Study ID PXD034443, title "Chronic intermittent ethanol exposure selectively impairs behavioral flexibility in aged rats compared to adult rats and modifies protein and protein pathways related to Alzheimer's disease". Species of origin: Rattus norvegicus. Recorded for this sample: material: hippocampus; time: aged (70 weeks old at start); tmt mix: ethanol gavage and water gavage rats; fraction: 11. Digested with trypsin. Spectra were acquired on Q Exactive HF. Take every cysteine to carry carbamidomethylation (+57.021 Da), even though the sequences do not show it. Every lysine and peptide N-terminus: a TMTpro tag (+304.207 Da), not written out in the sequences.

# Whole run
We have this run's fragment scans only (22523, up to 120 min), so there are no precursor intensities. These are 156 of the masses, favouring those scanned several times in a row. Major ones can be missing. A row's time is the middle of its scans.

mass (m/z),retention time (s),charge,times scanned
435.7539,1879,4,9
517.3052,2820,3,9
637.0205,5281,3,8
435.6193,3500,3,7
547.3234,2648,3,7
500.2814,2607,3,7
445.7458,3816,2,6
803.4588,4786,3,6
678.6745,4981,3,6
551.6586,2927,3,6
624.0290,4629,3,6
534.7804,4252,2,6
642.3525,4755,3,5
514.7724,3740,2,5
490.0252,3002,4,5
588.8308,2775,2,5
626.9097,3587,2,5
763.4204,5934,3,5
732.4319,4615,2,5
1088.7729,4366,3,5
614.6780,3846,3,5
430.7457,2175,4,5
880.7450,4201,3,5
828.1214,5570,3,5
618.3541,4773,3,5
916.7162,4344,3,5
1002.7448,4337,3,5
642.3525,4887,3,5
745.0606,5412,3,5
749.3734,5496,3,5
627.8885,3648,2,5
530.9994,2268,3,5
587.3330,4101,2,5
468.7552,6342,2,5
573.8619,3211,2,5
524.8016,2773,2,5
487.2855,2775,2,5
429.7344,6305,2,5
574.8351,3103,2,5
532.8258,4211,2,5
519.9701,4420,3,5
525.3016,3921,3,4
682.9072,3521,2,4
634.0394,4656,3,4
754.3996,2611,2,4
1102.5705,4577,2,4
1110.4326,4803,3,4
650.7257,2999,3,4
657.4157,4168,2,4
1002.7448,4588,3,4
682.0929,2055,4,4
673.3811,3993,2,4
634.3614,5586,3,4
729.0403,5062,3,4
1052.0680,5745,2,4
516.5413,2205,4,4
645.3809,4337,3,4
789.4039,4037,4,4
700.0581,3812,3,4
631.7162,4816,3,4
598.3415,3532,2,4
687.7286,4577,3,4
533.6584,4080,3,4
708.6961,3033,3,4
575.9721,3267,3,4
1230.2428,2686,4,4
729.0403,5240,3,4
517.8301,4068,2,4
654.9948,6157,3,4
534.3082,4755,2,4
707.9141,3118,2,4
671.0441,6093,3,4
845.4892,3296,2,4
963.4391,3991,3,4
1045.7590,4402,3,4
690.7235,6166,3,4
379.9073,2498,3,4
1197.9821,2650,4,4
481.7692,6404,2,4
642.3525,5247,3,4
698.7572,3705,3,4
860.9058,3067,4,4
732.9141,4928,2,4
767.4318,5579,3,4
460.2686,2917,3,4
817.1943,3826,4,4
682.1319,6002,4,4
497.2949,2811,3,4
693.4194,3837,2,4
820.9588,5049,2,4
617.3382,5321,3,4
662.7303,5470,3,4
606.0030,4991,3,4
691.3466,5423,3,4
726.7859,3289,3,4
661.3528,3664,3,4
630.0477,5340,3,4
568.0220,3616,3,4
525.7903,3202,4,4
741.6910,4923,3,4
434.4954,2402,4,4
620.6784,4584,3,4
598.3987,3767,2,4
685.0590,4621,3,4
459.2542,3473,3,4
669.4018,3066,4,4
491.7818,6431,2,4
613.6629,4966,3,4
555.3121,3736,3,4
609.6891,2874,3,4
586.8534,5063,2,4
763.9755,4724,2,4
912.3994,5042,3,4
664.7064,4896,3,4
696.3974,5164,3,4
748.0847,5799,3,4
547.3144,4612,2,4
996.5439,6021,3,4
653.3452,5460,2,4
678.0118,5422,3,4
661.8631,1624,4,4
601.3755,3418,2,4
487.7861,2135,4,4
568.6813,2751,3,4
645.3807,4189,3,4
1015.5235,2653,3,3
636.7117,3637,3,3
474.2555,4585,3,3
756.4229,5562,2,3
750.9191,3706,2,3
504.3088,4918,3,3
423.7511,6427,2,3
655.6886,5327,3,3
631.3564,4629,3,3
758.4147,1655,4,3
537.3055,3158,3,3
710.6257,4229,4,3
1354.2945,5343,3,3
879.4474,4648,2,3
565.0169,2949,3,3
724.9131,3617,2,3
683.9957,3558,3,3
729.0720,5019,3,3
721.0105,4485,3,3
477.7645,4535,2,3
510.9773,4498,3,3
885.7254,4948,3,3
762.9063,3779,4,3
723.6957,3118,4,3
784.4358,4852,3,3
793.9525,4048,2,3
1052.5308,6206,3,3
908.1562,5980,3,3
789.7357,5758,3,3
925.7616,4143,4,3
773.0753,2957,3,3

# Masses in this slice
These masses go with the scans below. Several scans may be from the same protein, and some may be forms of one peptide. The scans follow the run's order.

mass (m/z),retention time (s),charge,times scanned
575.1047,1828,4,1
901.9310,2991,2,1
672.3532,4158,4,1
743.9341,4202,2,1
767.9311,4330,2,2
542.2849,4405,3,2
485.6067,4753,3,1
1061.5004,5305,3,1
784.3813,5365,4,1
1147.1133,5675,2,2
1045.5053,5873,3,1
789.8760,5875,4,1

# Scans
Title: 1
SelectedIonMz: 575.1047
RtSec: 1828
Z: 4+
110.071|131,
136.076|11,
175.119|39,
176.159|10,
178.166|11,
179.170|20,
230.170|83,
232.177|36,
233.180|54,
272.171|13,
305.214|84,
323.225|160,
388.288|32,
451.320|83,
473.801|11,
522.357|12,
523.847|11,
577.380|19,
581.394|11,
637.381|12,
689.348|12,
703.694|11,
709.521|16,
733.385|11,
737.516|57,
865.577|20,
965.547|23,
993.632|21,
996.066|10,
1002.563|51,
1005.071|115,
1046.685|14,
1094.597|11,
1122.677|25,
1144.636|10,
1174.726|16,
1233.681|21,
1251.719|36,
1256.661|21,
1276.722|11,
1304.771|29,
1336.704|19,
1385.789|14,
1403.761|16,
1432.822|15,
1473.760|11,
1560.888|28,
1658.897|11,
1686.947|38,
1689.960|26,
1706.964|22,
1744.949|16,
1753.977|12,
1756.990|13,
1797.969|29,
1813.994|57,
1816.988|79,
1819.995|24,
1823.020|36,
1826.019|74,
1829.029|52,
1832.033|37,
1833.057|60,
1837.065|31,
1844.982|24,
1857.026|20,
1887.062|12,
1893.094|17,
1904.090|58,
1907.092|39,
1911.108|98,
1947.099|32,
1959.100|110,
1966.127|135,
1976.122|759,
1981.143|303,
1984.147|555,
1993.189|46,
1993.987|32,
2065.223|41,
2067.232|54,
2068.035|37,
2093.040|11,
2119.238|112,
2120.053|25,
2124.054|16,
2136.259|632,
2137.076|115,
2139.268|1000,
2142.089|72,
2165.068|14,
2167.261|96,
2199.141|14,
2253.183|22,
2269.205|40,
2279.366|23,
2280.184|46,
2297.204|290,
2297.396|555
Best match: KQQEEYKK
Confidence: 90%
Other contenders: none close
Peak annotations: imm. Y (136.076), intact tag (305.214), y1 (451.320), y3++ (523.847), a1 (709.521), b1 (737.516), b2 (865.577), b3 (993.632), y3 (1046.685), b4 (1122.677), b5 (1251.719), y5 (1304.771), y6 (1432.822), y7 (1560.888), prec (2297.396)

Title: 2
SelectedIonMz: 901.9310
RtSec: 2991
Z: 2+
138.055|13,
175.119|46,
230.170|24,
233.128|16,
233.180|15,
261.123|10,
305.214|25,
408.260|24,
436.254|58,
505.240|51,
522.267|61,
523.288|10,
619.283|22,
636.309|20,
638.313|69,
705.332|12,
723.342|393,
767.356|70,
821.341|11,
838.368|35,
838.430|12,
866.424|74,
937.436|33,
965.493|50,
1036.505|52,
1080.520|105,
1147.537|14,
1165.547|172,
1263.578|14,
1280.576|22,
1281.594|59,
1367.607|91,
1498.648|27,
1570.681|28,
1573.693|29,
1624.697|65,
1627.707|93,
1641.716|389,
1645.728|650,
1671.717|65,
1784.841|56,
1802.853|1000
Best match: MSDEVVDSNPYSR
Confidence: 99%
Other contenders: none close
Peak annotations: y1 (175.119), intact tag (305.214), a1 (408.260), b1 (436.254), y4-NH3 (505.240), y4 (522.267), b2 (523.288), y5-NH3 (619.283), y5 (636.309), b3 (638.313), y6-H2O (705.332), y6 (723.342), b4 (767.356), y7-NH3 (821.341), y7 (838.368), a5 (838.430), b5 (866.424), y8 (937.436), b6 (965.493), y9 (1036.505), b7 (1080.520), y10-H2O (1147.537), y10 (1165.547), b9-H2O (1263.578), y11 (1280.576), b9 (1281.594), y12 (1367.607), prec (1802.853)

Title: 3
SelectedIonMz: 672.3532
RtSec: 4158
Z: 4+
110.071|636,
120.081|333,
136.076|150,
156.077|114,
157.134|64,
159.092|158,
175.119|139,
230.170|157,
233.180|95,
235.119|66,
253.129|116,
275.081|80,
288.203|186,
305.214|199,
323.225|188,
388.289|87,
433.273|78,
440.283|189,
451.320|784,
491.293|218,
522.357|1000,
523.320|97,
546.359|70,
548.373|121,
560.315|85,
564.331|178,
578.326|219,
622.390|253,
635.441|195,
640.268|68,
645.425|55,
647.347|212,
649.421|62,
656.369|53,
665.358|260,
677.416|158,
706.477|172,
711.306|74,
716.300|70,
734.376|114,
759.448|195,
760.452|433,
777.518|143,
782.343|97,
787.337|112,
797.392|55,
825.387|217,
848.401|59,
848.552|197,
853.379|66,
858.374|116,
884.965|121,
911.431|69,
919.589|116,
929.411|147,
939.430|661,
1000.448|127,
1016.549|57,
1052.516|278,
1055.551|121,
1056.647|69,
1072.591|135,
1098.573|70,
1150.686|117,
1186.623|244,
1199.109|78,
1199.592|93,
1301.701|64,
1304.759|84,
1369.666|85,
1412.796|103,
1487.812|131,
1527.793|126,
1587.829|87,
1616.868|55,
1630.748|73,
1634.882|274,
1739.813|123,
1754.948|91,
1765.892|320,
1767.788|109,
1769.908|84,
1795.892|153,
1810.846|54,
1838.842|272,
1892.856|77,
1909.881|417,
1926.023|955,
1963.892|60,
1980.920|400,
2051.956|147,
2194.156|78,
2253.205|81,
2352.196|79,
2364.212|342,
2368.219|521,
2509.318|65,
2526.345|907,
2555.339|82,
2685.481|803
Best match: WSSCNIFSTQDHAAAAIAK
Confidence: 99%
Other contenders: none close
Peak annotations: imm. H (110.071), imm. F (120.081), imm. W (159.092), internal CN (275.081), intact tag (305.214), y1 (451.320), b1 (491.293), y2 (522.357), b2-H2O (560.315), b2 (578.326), y3 (635.441), b3-H2O (647.347), b3 (665.358), y4 (706.477), y5 (777.518), a4 (797.392), b4 (825.387), y6 (848.552), a5 (911.431), y7 (919.589), b5 (939.430), b6 (1052.516), y8 (1056.647), b7 (1199.592), y12 (1487.812), y13-H2O (1616.868), b11 (1630.748), y13 (1634.882), a13 (1810.846), b13 (1838.842), b14-NH3 (1892.856), b14 (1909.881), b15-NH3 (1963.892), b15 (1980.920), b16 (2051.956)

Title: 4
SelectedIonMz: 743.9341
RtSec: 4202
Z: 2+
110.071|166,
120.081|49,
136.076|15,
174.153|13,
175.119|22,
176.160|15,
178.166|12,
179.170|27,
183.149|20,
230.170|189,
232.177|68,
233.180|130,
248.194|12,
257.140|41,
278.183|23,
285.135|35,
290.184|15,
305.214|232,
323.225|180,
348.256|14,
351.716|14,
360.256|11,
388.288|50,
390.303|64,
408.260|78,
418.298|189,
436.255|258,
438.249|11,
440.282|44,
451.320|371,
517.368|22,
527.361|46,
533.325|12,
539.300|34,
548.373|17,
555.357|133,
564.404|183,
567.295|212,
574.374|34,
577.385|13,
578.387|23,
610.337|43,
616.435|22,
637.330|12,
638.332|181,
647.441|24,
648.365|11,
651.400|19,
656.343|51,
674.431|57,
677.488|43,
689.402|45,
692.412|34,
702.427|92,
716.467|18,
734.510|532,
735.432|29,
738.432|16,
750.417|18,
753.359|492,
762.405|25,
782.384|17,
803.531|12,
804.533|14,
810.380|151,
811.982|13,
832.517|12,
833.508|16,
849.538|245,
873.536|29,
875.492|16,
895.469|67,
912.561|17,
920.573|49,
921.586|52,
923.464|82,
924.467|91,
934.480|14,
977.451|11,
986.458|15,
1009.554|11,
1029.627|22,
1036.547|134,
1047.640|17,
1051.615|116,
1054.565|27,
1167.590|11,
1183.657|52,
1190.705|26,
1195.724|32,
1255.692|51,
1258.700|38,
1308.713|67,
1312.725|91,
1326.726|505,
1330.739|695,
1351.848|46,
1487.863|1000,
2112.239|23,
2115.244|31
Best match: MMAN(deam)GILK
Confidence: 99%
Other contenders: none close
Peak annotations: intact tag (305.214), a1 (408.260), b1 (436.255), y1 (451.320), a2 (539.300), y2 (564.404), b2 (567.295), a3 (610.337), b3 (638.332), y3 (677.488), y4 (734.510), b4 (753.359), a5 (782.384), b5 (810.380), y5-NH3 (832.517), y5 (849.538), a6 (895.469), y6 (920.573), b6 (923.464), b6 M+1 (924.467), b7 (1036.547), y7 (1051.615)

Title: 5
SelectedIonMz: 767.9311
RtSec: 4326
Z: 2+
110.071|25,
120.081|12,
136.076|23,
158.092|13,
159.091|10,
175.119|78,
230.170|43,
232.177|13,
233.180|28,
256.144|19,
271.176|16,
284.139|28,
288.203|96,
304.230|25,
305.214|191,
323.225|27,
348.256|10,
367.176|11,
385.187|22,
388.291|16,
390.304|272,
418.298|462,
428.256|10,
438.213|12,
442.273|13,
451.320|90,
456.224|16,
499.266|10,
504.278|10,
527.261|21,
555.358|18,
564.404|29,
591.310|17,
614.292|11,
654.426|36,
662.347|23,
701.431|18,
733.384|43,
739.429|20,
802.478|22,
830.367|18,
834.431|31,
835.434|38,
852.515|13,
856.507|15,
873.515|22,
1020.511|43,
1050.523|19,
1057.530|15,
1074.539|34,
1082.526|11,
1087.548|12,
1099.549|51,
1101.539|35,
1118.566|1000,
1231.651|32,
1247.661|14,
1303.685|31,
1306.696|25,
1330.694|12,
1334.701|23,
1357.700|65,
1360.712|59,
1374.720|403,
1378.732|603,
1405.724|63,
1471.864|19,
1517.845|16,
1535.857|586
Best match: IPWTAASSELR
Confidence: 99%
Other contenders: none close
Peak annotations: y1-NH3 (158.092), imm. W (159.091), y1 (175.119), y2-NH3 (271.176), y2 (288.203), intact tag (305.214), internal PWT-H2O (367.176), internal PWT (385.187), a1 (390.304), b1 (418.298), internal PWTA (456.224), y4 (504.278), internal PWTAA (527.261), y5 (591.310), internal PWTAAS (614.292), y6 (662.347), b3 (701.431), y7 (733.384), b4 (802.478), y8 (834.431), b5 (873.515), y9 (1020.511), y10-H2O (1099.549), b9 (1247.661)

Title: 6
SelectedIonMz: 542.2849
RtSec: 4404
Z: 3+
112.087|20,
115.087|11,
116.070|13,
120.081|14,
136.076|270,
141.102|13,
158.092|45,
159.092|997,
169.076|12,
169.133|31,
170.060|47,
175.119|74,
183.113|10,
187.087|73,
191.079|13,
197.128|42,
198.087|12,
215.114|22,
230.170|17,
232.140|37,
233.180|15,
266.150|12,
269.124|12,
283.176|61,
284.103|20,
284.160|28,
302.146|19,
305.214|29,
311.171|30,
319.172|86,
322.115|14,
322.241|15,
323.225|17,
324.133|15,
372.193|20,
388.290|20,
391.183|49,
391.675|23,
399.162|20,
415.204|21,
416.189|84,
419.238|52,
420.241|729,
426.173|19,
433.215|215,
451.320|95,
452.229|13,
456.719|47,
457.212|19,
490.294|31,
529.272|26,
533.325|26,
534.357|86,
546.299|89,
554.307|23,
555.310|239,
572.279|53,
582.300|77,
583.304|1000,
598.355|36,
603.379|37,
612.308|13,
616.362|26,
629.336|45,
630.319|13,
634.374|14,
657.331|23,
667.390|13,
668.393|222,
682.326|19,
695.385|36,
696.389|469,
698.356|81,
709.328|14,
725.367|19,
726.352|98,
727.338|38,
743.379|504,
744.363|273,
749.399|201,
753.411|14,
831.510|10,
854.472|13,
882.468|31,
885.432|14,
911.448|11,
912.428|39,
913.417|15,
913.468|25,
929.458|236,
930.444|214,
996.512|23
Best match: DYIWNT(-h2o)LNSGR
Confidence: 90%
Other contenders: none close
Peak annotations: imm. R-NH3 (112.087), imm. Y (136.076), y1-NH3 (158.092), imm. W (159.092), internal T(-h2o)L-CO (169.133), y1 (175.119), internal T(-h2o)L (197.128), internal NT(-h2o) (198.087), y2-NH3 (215.114), y2 (232.140), y3-NH3 (302.146), intact tag (305.214), internal NT(-h2o)L (311.171), y3 (319.172), y7++ (372.193), y4-H2O (415.204), y4-NH3 (416.189), b1 (420.241), y4 (433.215), y8-NH3++ (456.719), y5-NH3 (529.272), y5 (546.299), a2 (555.310), b2 (583.304), y6-NH3 (612.308), y6 (629.336), a3 (668.393), b3 (696.389), y7-H2O (725.367), y7-NH3 (726.352), y7 (743.379), a4 (854.472), b4 (882.468), y8-H2O (911.448), y8-NH3 (912.428), y8 (929.458), b5 (996.512)

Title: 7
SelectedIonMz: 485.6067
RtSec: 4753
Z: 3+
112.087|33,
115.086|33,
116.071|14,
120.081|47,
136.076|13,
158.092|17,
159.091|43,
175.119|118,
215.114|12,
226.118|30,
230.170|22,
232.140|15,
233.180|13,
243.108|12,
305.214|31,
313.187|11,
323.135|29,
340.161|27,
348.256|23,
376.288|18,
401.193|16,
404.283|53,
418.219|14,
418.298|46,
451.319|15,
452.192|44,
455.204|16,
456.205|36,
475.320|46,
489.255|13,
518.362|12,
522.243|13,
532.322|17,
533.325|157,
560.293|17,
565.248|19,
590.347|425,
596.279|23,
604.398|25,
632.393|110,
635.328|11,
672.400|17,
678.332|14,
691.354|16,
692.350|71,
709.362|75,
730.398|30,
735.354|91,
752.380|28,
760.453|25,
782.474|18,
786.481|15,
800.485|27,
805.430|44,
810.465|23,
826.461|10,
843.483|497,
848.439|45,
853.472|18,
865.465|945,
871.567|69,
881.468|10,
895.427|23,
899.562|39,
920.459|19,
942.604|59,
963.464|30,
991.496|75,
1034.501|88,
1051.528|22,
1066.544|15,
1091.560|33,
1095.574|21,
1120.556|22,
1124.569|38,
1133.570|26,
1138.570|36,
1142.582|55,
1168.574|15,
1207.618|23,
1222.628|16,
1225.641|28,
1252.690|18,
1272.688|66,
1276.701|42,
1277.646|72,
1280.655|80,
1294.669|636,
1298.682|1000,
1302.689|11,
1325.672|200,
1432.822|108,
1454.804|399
Best match: unassigned

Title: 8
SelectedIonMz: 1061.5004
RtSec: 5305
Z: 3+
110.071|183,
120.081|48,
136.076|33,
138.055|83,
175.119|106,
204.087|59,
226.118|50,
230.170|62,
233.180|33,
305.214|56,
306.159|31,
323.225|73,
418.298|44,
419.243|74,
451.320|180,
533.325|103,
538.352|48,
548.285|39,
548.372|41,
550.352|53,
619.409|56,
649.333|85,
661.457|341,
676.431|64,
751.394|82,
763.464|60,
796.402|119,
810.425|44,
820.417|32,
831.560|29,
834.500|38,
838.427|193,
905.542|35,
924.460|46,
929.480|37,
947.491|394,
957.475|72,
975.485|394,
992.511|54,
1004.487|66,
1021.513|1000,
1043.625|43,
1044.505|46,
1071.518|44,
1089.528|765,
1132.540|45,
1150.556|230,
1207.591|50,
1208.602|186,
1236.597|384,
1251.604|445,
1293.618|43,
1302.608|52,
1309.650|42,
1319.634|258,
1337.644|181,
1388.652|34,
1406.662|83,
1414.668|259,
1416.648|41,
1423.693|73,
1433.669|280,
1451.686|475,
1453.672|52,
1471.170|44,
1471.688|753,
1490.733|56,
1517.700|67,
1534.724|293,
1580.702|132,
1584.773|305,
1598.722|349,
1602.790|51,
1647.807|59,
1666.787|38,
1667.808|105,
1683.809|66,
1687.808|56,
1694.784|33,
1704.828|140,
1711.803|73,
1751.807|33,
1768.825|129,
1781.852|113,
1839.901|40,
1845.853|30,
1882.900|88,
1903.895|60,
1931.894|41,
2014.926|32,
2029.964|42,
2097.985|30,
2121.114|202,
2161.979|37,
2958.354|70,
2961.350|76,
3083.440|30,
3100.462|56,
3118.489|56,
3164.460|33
Best match: LDW(diox)SHNFTNM(ox)LGYTEPQFTELMR
Confidence: 90%
Other contenders: none close
Peak annotations: imm. H (110.071), imm. F (120.081), imm. Y (136.076), y1 (175.119), internal PQ (226.118), intact tag (305.214), y2 (306.159), b1 (418.298), y3 (419.243), b2 (533.325), y4 (548.285), y5 (649.333), b3 (751.394), y6 (796.402), b4-H2O (820.417), b4 (838.427), y7 (924.460), a5 (947.491), b5-H2O (957.475), b5 (975.485), y8-NH3 (1004.487), y8 (1021.513), b6-H2O (1071.518), b6 (1089.528), y9-H2O (1132.540), y9 (1150.556), a7 (1208.602), b7 (1236.597), y10 (1251.604), a8 (1309.650), b8-H2O (1319.634), b8 (1337.644), y11 (1414.668), a9 (1423.693), b9-H2O (1433.669), b9 (1451.686), y12-H2O (1453.672), y12 (1471.688), b10-CH4SO (1534.724), b10-H2O (1580.702), y13 (1584.773), b10 (1598.722), b11-CH4SO (1647.807), y14-CH4SO (1667.808), a11 (1683.809), b11-NH3 (1694.784), b12-CH4SO (1704.828), b11 (1711.803), b12-NH3 (1751.807), b12 (1768.825), y15-CH4SO (1781.852), y15 (1845.853), y16-CH4SO (1882.900), a13 (1903.895), b13 (1931.894), b14-H2O (2014.926), y17-CH4SO (2029.964), b15-CH4SO (2097.985), b15 (2161.979)

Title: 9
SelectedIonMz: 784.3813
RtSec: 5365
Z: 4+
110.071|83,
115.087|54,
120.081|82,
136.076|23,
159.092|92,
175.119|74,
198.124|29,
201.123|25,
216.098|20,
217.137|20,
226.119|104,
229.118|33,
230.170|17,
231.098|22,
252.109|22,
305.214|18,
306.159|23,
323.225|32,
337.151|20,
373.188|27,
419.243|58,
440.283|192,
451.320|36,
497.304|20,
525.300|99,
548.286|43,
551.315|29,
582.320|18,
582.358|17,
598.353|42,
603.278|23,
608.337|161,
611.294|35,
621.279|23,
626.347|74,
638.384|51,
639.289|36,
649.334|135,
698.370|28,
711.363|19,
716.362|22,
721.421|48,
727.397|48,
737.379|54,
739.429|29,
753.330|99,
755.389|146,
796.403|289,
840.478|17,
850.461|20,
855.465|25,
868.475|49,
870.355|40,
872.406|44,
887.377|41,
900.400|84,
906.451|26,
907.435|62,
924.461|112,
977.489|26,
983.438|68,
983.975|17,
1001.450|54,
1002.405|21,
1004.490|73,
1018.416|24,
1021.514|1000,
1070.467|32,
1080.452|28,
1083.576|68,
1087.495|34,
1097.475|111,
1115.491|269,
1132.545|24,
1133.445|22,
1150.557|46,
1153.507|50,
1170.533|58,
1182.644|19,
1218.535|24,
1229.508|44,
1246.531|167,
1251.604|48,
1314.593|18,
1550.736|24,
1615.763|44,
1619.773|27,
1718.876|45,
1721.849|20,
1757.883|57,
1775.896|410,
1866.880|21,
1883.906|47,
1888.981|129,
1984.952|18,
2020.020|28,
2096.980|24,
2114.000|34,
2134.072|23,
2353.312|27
Relative to scan 8, this peptide measures about 47.98 Da lighter. Shared peaks include that scan's y3, y4, y5, y6, y7, y8, y9 and y10. Shifted by that mass: that scan's b10 to 1550.736, b13 to 1883.906, b15 to 2114.000.
Best match: LDWSHNFTNMLGYTEPQFTELMR
Confidence: 99%
Other contenders: none close
Peak annotations: imm. H (110.071), imm. F (120.081), imm. Y (136.076), imm. W (159.092), y1 (175.119), intact tag (305.214), y2 (306.159), internal PQF (373.188), y3 (419.243), y4 (548.286), internal PQFTE (603.278), y5 (649.334), internal PQFTEL (716.362), y6 (796.403), y7-H2O (906.451), y7-NH3 (907.435), y7 (924.461), b14-H2O++ (983.975), y8-NH3 (1004.490), y8 (1021.514), y9-H2O (1132.545), y9 (1150.557), y10 (1251.604), b10 (1550.736), b13-NH3 (1866.880), b13 (1883.906), b14 (1984.952), b15-NH3 (2096.980), b15 (2114.000)

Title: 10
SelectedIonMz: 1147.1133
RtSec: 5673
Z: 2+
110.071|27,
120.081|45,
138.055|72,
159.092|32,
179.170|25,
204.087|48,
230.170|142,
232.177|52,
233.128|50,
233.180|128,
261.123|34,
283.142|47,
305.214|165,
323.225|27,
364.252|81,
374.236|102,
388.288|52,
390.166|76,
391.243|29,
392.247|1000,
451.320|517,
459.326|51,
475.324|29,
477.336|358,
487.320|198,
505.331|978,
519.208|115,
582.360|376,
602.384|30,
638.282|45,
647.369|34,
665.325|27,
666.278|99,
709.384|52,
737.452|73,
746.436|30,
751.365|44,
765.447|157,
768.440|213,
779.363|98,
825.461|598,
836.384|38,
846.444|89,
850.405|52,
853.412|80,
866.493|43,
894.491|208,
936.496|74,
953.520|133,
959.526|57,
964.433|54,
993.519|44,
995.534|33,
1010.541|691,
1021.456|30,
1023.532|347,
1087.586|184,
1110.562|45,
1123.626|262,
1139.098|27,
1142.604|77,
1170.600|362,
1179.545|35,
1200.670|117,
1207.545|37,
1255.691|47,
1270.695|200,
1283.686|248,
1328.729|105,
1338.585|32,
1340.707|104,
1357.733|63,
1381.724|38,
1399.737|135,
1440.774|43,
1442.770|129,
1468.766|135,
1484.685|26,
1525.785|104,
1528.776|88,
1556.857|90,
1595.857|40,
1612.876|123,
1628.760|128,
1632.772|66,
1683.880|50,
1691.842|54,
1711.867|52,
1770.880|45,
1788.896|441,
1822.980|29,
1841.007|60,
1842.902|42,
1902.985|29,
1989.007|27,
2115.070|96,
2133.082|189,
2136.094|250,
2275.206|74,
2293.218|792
Best match: SIPYEEFLGQGWMK
Confidence: 99%
Other contenders: none close
Peak annotations: imm. F (120.081), imm. W (159.092), internal PY-CO (233.128), internal PY (261.123), intact tag (305.214), a1 (364.252), internal PYE (390.166), b1 (392.247), y1 (451.320), a2 (477.336), b2-H2O (487.320), b2 (505.331), internal PYEE (519.208), y2 (582.360), b3 (602.384), internal PYEEF (666.278), a4 (737.452), b4 (765.447), y3 (768.440), internal PYEEFL (779.363), y4 (825.461), a5 (866.493), b5 (894.491), y5-NH3 (936.496), y5 (953.520), y6-NH3 (993.519), a6 (995.534), y6 (1010.541), b6 (1023.532), y7 (1123.626), a7 (1142.604), b7 (1170.600), a8 (1255.691), y8 (1270.695), b8 (1283.686), b9 (1340.707), y9-H2O (1381.724), y9 (1399.737), a10 (1440.774), b10 (1468.766), b11 (1525.785), y10 (1528.776), a12 (1683.880), y11 (1691.842), b12 (1711.867), y12-H2O (1770.880), y12 (1788.896), b13 (1842.902), prec (2293.218)

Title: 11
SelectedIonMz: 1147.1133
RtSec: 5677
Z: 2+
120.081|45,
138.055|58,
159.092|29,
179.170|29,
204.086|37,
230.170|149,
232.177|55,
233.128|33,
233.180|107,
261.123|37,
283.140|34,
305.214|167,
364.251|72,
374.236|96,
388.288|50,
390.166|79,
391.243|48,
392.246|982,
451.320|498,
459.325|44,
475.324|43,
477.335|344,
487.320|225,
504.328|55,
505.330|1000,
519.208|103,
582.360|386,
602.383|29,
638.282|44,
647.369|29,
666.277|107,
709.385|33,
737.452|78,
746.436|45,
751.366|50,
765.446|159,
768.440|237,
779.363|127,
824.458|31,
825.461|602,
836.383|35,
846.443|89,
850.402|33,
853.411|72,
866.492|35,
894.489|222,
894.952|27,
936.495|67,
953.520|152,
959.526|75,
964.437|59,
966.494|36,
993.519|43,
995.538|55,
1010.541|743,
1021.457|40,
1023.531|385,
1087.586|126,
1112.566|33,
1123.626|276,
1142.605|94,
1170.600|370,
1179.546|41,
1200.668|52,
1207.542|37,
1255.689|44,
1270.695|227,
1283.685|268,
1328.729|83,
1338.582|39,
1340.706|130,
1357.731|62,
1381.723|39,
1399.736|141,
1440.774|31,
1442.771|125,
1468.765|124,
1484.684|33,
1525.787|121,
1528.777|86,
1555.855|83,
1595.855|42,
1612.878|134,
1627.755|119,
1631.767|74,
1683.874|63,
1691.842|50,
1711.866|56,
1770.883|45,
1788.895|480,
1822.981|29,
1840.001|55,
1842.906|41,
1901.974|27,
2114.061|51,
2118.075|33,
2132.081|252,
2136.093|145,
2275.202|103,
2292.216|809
The same precursor as scan 10 and at about the same time. The peaks in common include scan 10's y5, y6, y7, y8, y9, y10, y11 and y12.
Best match: SIPYEEFLGQGWMK
Confidence: 99%
Other contenders: none close
Peak annotations: imm. F (120.081), imm. W (159.092), internal PY-CO (233.128), internal PY (261.123), intact tag (305.214), a1 (364.251), internal PYE (390.166), b1 (392.246), y1 (451.320), a2 (477.335), b2-H2O (487.320), b2 (505.330), internal PYEE (519.208), y2 (582.360), b3 (602.383), internal PYEEF (666.277), a4 (737.452), b4 (765.446), y3 (768.440), internal PYEEFL (779.363), y4 (825.461), a5 (866.492), b5 (894.489), y12++ (894.952), y5-NH3 (936.495), y5 (953.520), y6-NH3 (993.519), a6 (995.538), y6 (1010.541), b6 (1023.531), y7 (1123.626), a7 (1142.605), b7 (1170.600), a8 (1255.689), y8 (1270.695), b8 (1283.685), b9 (1340.706), y9-H2O (1381.723), y9 (1399.736), a10 (1440.774), b10 (1468.765), b11 (1525.787), y10 (1528.777), a12 (1683.874), y11 (1691.842), b12 (1711.866), y12-H2O (1770.883), y12 (1788.895), b13 (1842.906), y13 (1901.974)

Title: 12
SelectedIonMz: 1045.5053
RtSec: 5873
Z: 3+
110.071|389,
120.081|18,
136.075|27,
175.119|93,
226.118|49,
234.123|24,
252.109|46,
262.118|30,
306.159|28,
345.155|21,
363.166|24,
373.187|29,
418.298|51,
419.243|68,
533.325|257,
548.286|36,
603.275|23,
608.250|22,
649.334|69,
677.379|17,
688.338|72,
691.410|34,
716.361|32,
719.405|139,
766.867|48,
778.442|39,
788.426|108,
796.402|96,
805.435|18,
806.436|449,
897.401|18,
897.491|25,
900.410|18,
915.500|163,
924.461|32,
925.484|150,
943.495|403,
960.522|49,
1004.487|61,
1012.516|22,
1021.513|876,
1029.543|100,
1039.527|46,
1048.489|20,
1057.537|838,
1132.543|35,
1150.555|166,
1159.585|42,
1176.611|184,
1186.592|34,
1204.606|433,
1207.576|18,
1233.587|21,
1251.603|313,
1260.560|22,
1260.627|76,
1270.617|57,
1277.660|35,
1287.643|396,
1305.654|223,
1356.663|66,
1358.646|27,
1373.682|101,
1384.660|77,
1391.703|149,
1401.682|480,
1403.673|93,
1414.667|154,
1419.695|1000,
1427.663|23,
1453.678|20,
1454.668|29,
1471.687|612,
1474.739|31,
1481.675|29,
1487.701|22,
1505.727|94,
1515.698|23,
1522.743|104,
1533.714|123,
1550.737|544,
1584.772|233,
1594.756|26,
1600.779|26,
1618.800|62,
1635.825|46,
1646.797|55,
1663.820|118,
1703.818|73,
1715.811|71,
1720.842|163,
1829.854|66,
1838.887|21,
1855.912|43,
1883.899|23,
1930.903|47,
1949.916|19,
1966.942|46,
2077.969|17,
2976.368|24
Same neutral mass as scan 9, at another charge, but 8 min later. Recurring here: scan 9's y3, y4, y5, y6, y7, y8, y9 and y10.
Best match: LDWSHNFTNMLGYTEPQFTELMR
Confidence: 99%
Other contenders: none close
Peak annotations: imm. H (110.071), imm. F (120.081), imm. Y (136.075), y1 (175.119), internal PQ (226.118), internal NF-CO (234.123), internal HN (252.109), internal NF (262.118), y2 (306.159), internal NFT-H2O (345.155), internal NFT (363.166), internal PQF (373.187), b1 (418.298), y3 (419.243), b2 (533.325), y4 (548.286), internal PQFTE (603.275), y5 (649.334), a3 (691.410), internal PQFTEL (716.361), b3 (719.405), b10-H2O++ (766.867), a4 (778.442), b4-H2O (788.426), y6 (796.402), b4 (806.436), a5 (915.500), y7 (924.461), b5-H2O (925.484), b5 (943.495), y8-NH3 (1004.487), y8 (1021.513), a6 (1029.543), b6-H2O (1039.527), b15-H2O++ (1048.489), b6 (1057.537), y9-H2O (1132.543), y9 (1150.555), a7 (1176.611), b7-H2O (1186.592), b7 (1204.606), y10-H2O (1233.587), y10 (1251.603), a8 (1277.660), b8-H2O (1287.643), b8 (1305.654), b20++ (1358.646), a9 (1391.703), b9-H2O (1401.682), y11 (1414.667), b9 (1419.695), y12-H2O (1453.678), y12-NH3 (1454.668), y12 (1471.687), a10 (1522.743), b10-NH3 (1533.714), b10 (1550.737), y13 (1584.772), a11 (1635.825), b11-NH3 (1646.797), b11 (1663.820), b12-NH3 (1703.818), y14 (1715.811), b12 (1720.842), y15 (1829.854), a13 (1855.912), b13 (1883.899), y16 (1930.903), b14-H2O (1966.942), y17 (2077.969)

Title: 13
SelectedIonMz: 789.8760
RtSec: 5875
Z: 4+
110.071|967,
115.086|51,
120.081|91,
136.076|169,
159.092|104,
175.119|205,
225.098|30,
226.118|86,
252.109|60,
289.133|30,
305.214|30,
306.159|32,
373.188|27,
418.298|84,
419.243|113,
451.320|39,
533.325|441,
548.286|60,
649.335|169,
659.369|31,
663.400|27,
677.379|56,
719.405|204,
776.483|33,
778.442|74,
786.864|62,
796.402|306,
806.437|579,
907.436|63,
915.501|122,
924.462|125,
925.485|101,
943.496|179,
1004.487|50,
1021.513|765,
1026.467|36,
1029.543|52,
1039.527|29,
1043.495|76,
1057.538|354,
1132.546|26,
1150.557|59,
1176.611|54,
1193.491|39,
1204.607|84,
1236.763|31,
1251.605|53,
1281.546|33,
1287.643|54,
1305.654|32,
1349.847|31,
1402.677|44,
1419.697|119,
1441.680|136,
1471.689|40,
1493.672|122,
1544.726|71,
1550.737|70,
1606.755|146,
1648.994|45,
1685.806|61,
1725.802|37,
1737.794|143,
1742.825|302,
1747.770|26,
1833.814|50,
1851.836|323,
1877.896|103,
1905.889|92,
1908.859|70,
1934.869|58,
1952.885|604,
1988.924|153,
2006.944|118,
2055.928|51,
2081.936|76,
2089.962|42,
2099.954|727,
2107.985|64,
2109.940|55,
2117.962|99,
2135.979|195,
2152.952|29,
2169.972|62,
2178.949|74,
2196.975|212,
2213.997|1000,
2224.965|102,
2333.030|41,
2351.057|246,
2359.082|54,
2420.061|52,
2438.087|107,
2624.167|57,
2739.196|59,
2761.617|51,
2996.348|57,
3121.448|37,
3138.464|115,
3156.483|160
Best match: no reliable match

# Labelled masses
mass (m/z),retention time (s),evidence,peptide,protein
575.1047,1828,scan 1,KQQEEYKK,Uba5
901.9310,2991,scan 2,MSDEVVDSNPYSR,Uba5
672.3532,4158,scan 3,WSSCNIFSTQDHAAAAIAK,Ahcy
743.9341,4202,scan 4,MMAN(deam)GILK,Ahcy
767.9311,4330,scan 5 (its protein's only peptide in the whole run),IPWTAASSELR,Slirp (rests on one peptide)
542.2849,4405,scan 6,DYIWNT(-h2o)LNSGR,Cs
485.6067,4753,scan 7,unlabelled,-
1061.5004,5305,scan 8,LDW(diox)SHNFTNM(ox)LGYTEPQFTELMR,a variant or close relative of Cs
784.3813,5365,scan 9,LDWSHNFTNMLGYTEPQFTELMR,a variant or close relative of Cs
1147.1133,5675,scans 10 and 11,SIPYEEFLGQGWMK,Rasgrf2
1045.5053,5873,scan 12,LDWSHNFTNMLGYTEPQFTELMR,a variant or close relative of Cs
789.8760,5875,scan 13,unlabelled,-

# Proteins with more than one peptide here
- Scans 1 and 2: 2 peptides of Ubiquitin-like modifier-activating enzyme 5 (Uba5, Q5M7A4). These scans cover residues 41-53 and 308-315 of its 403 residues.
- Scans 3 and 4: 2 peptides of Adenosylhomocysteinase (Ahcy, P10760). These scans cover residues 76-94 and 167-174 of its 432 residues.
- Scans 6, 8, 9 and 12: 2 peptides of Citrate synthase, mitochondrial (Cs, Q8VHF5) or of its close relatives.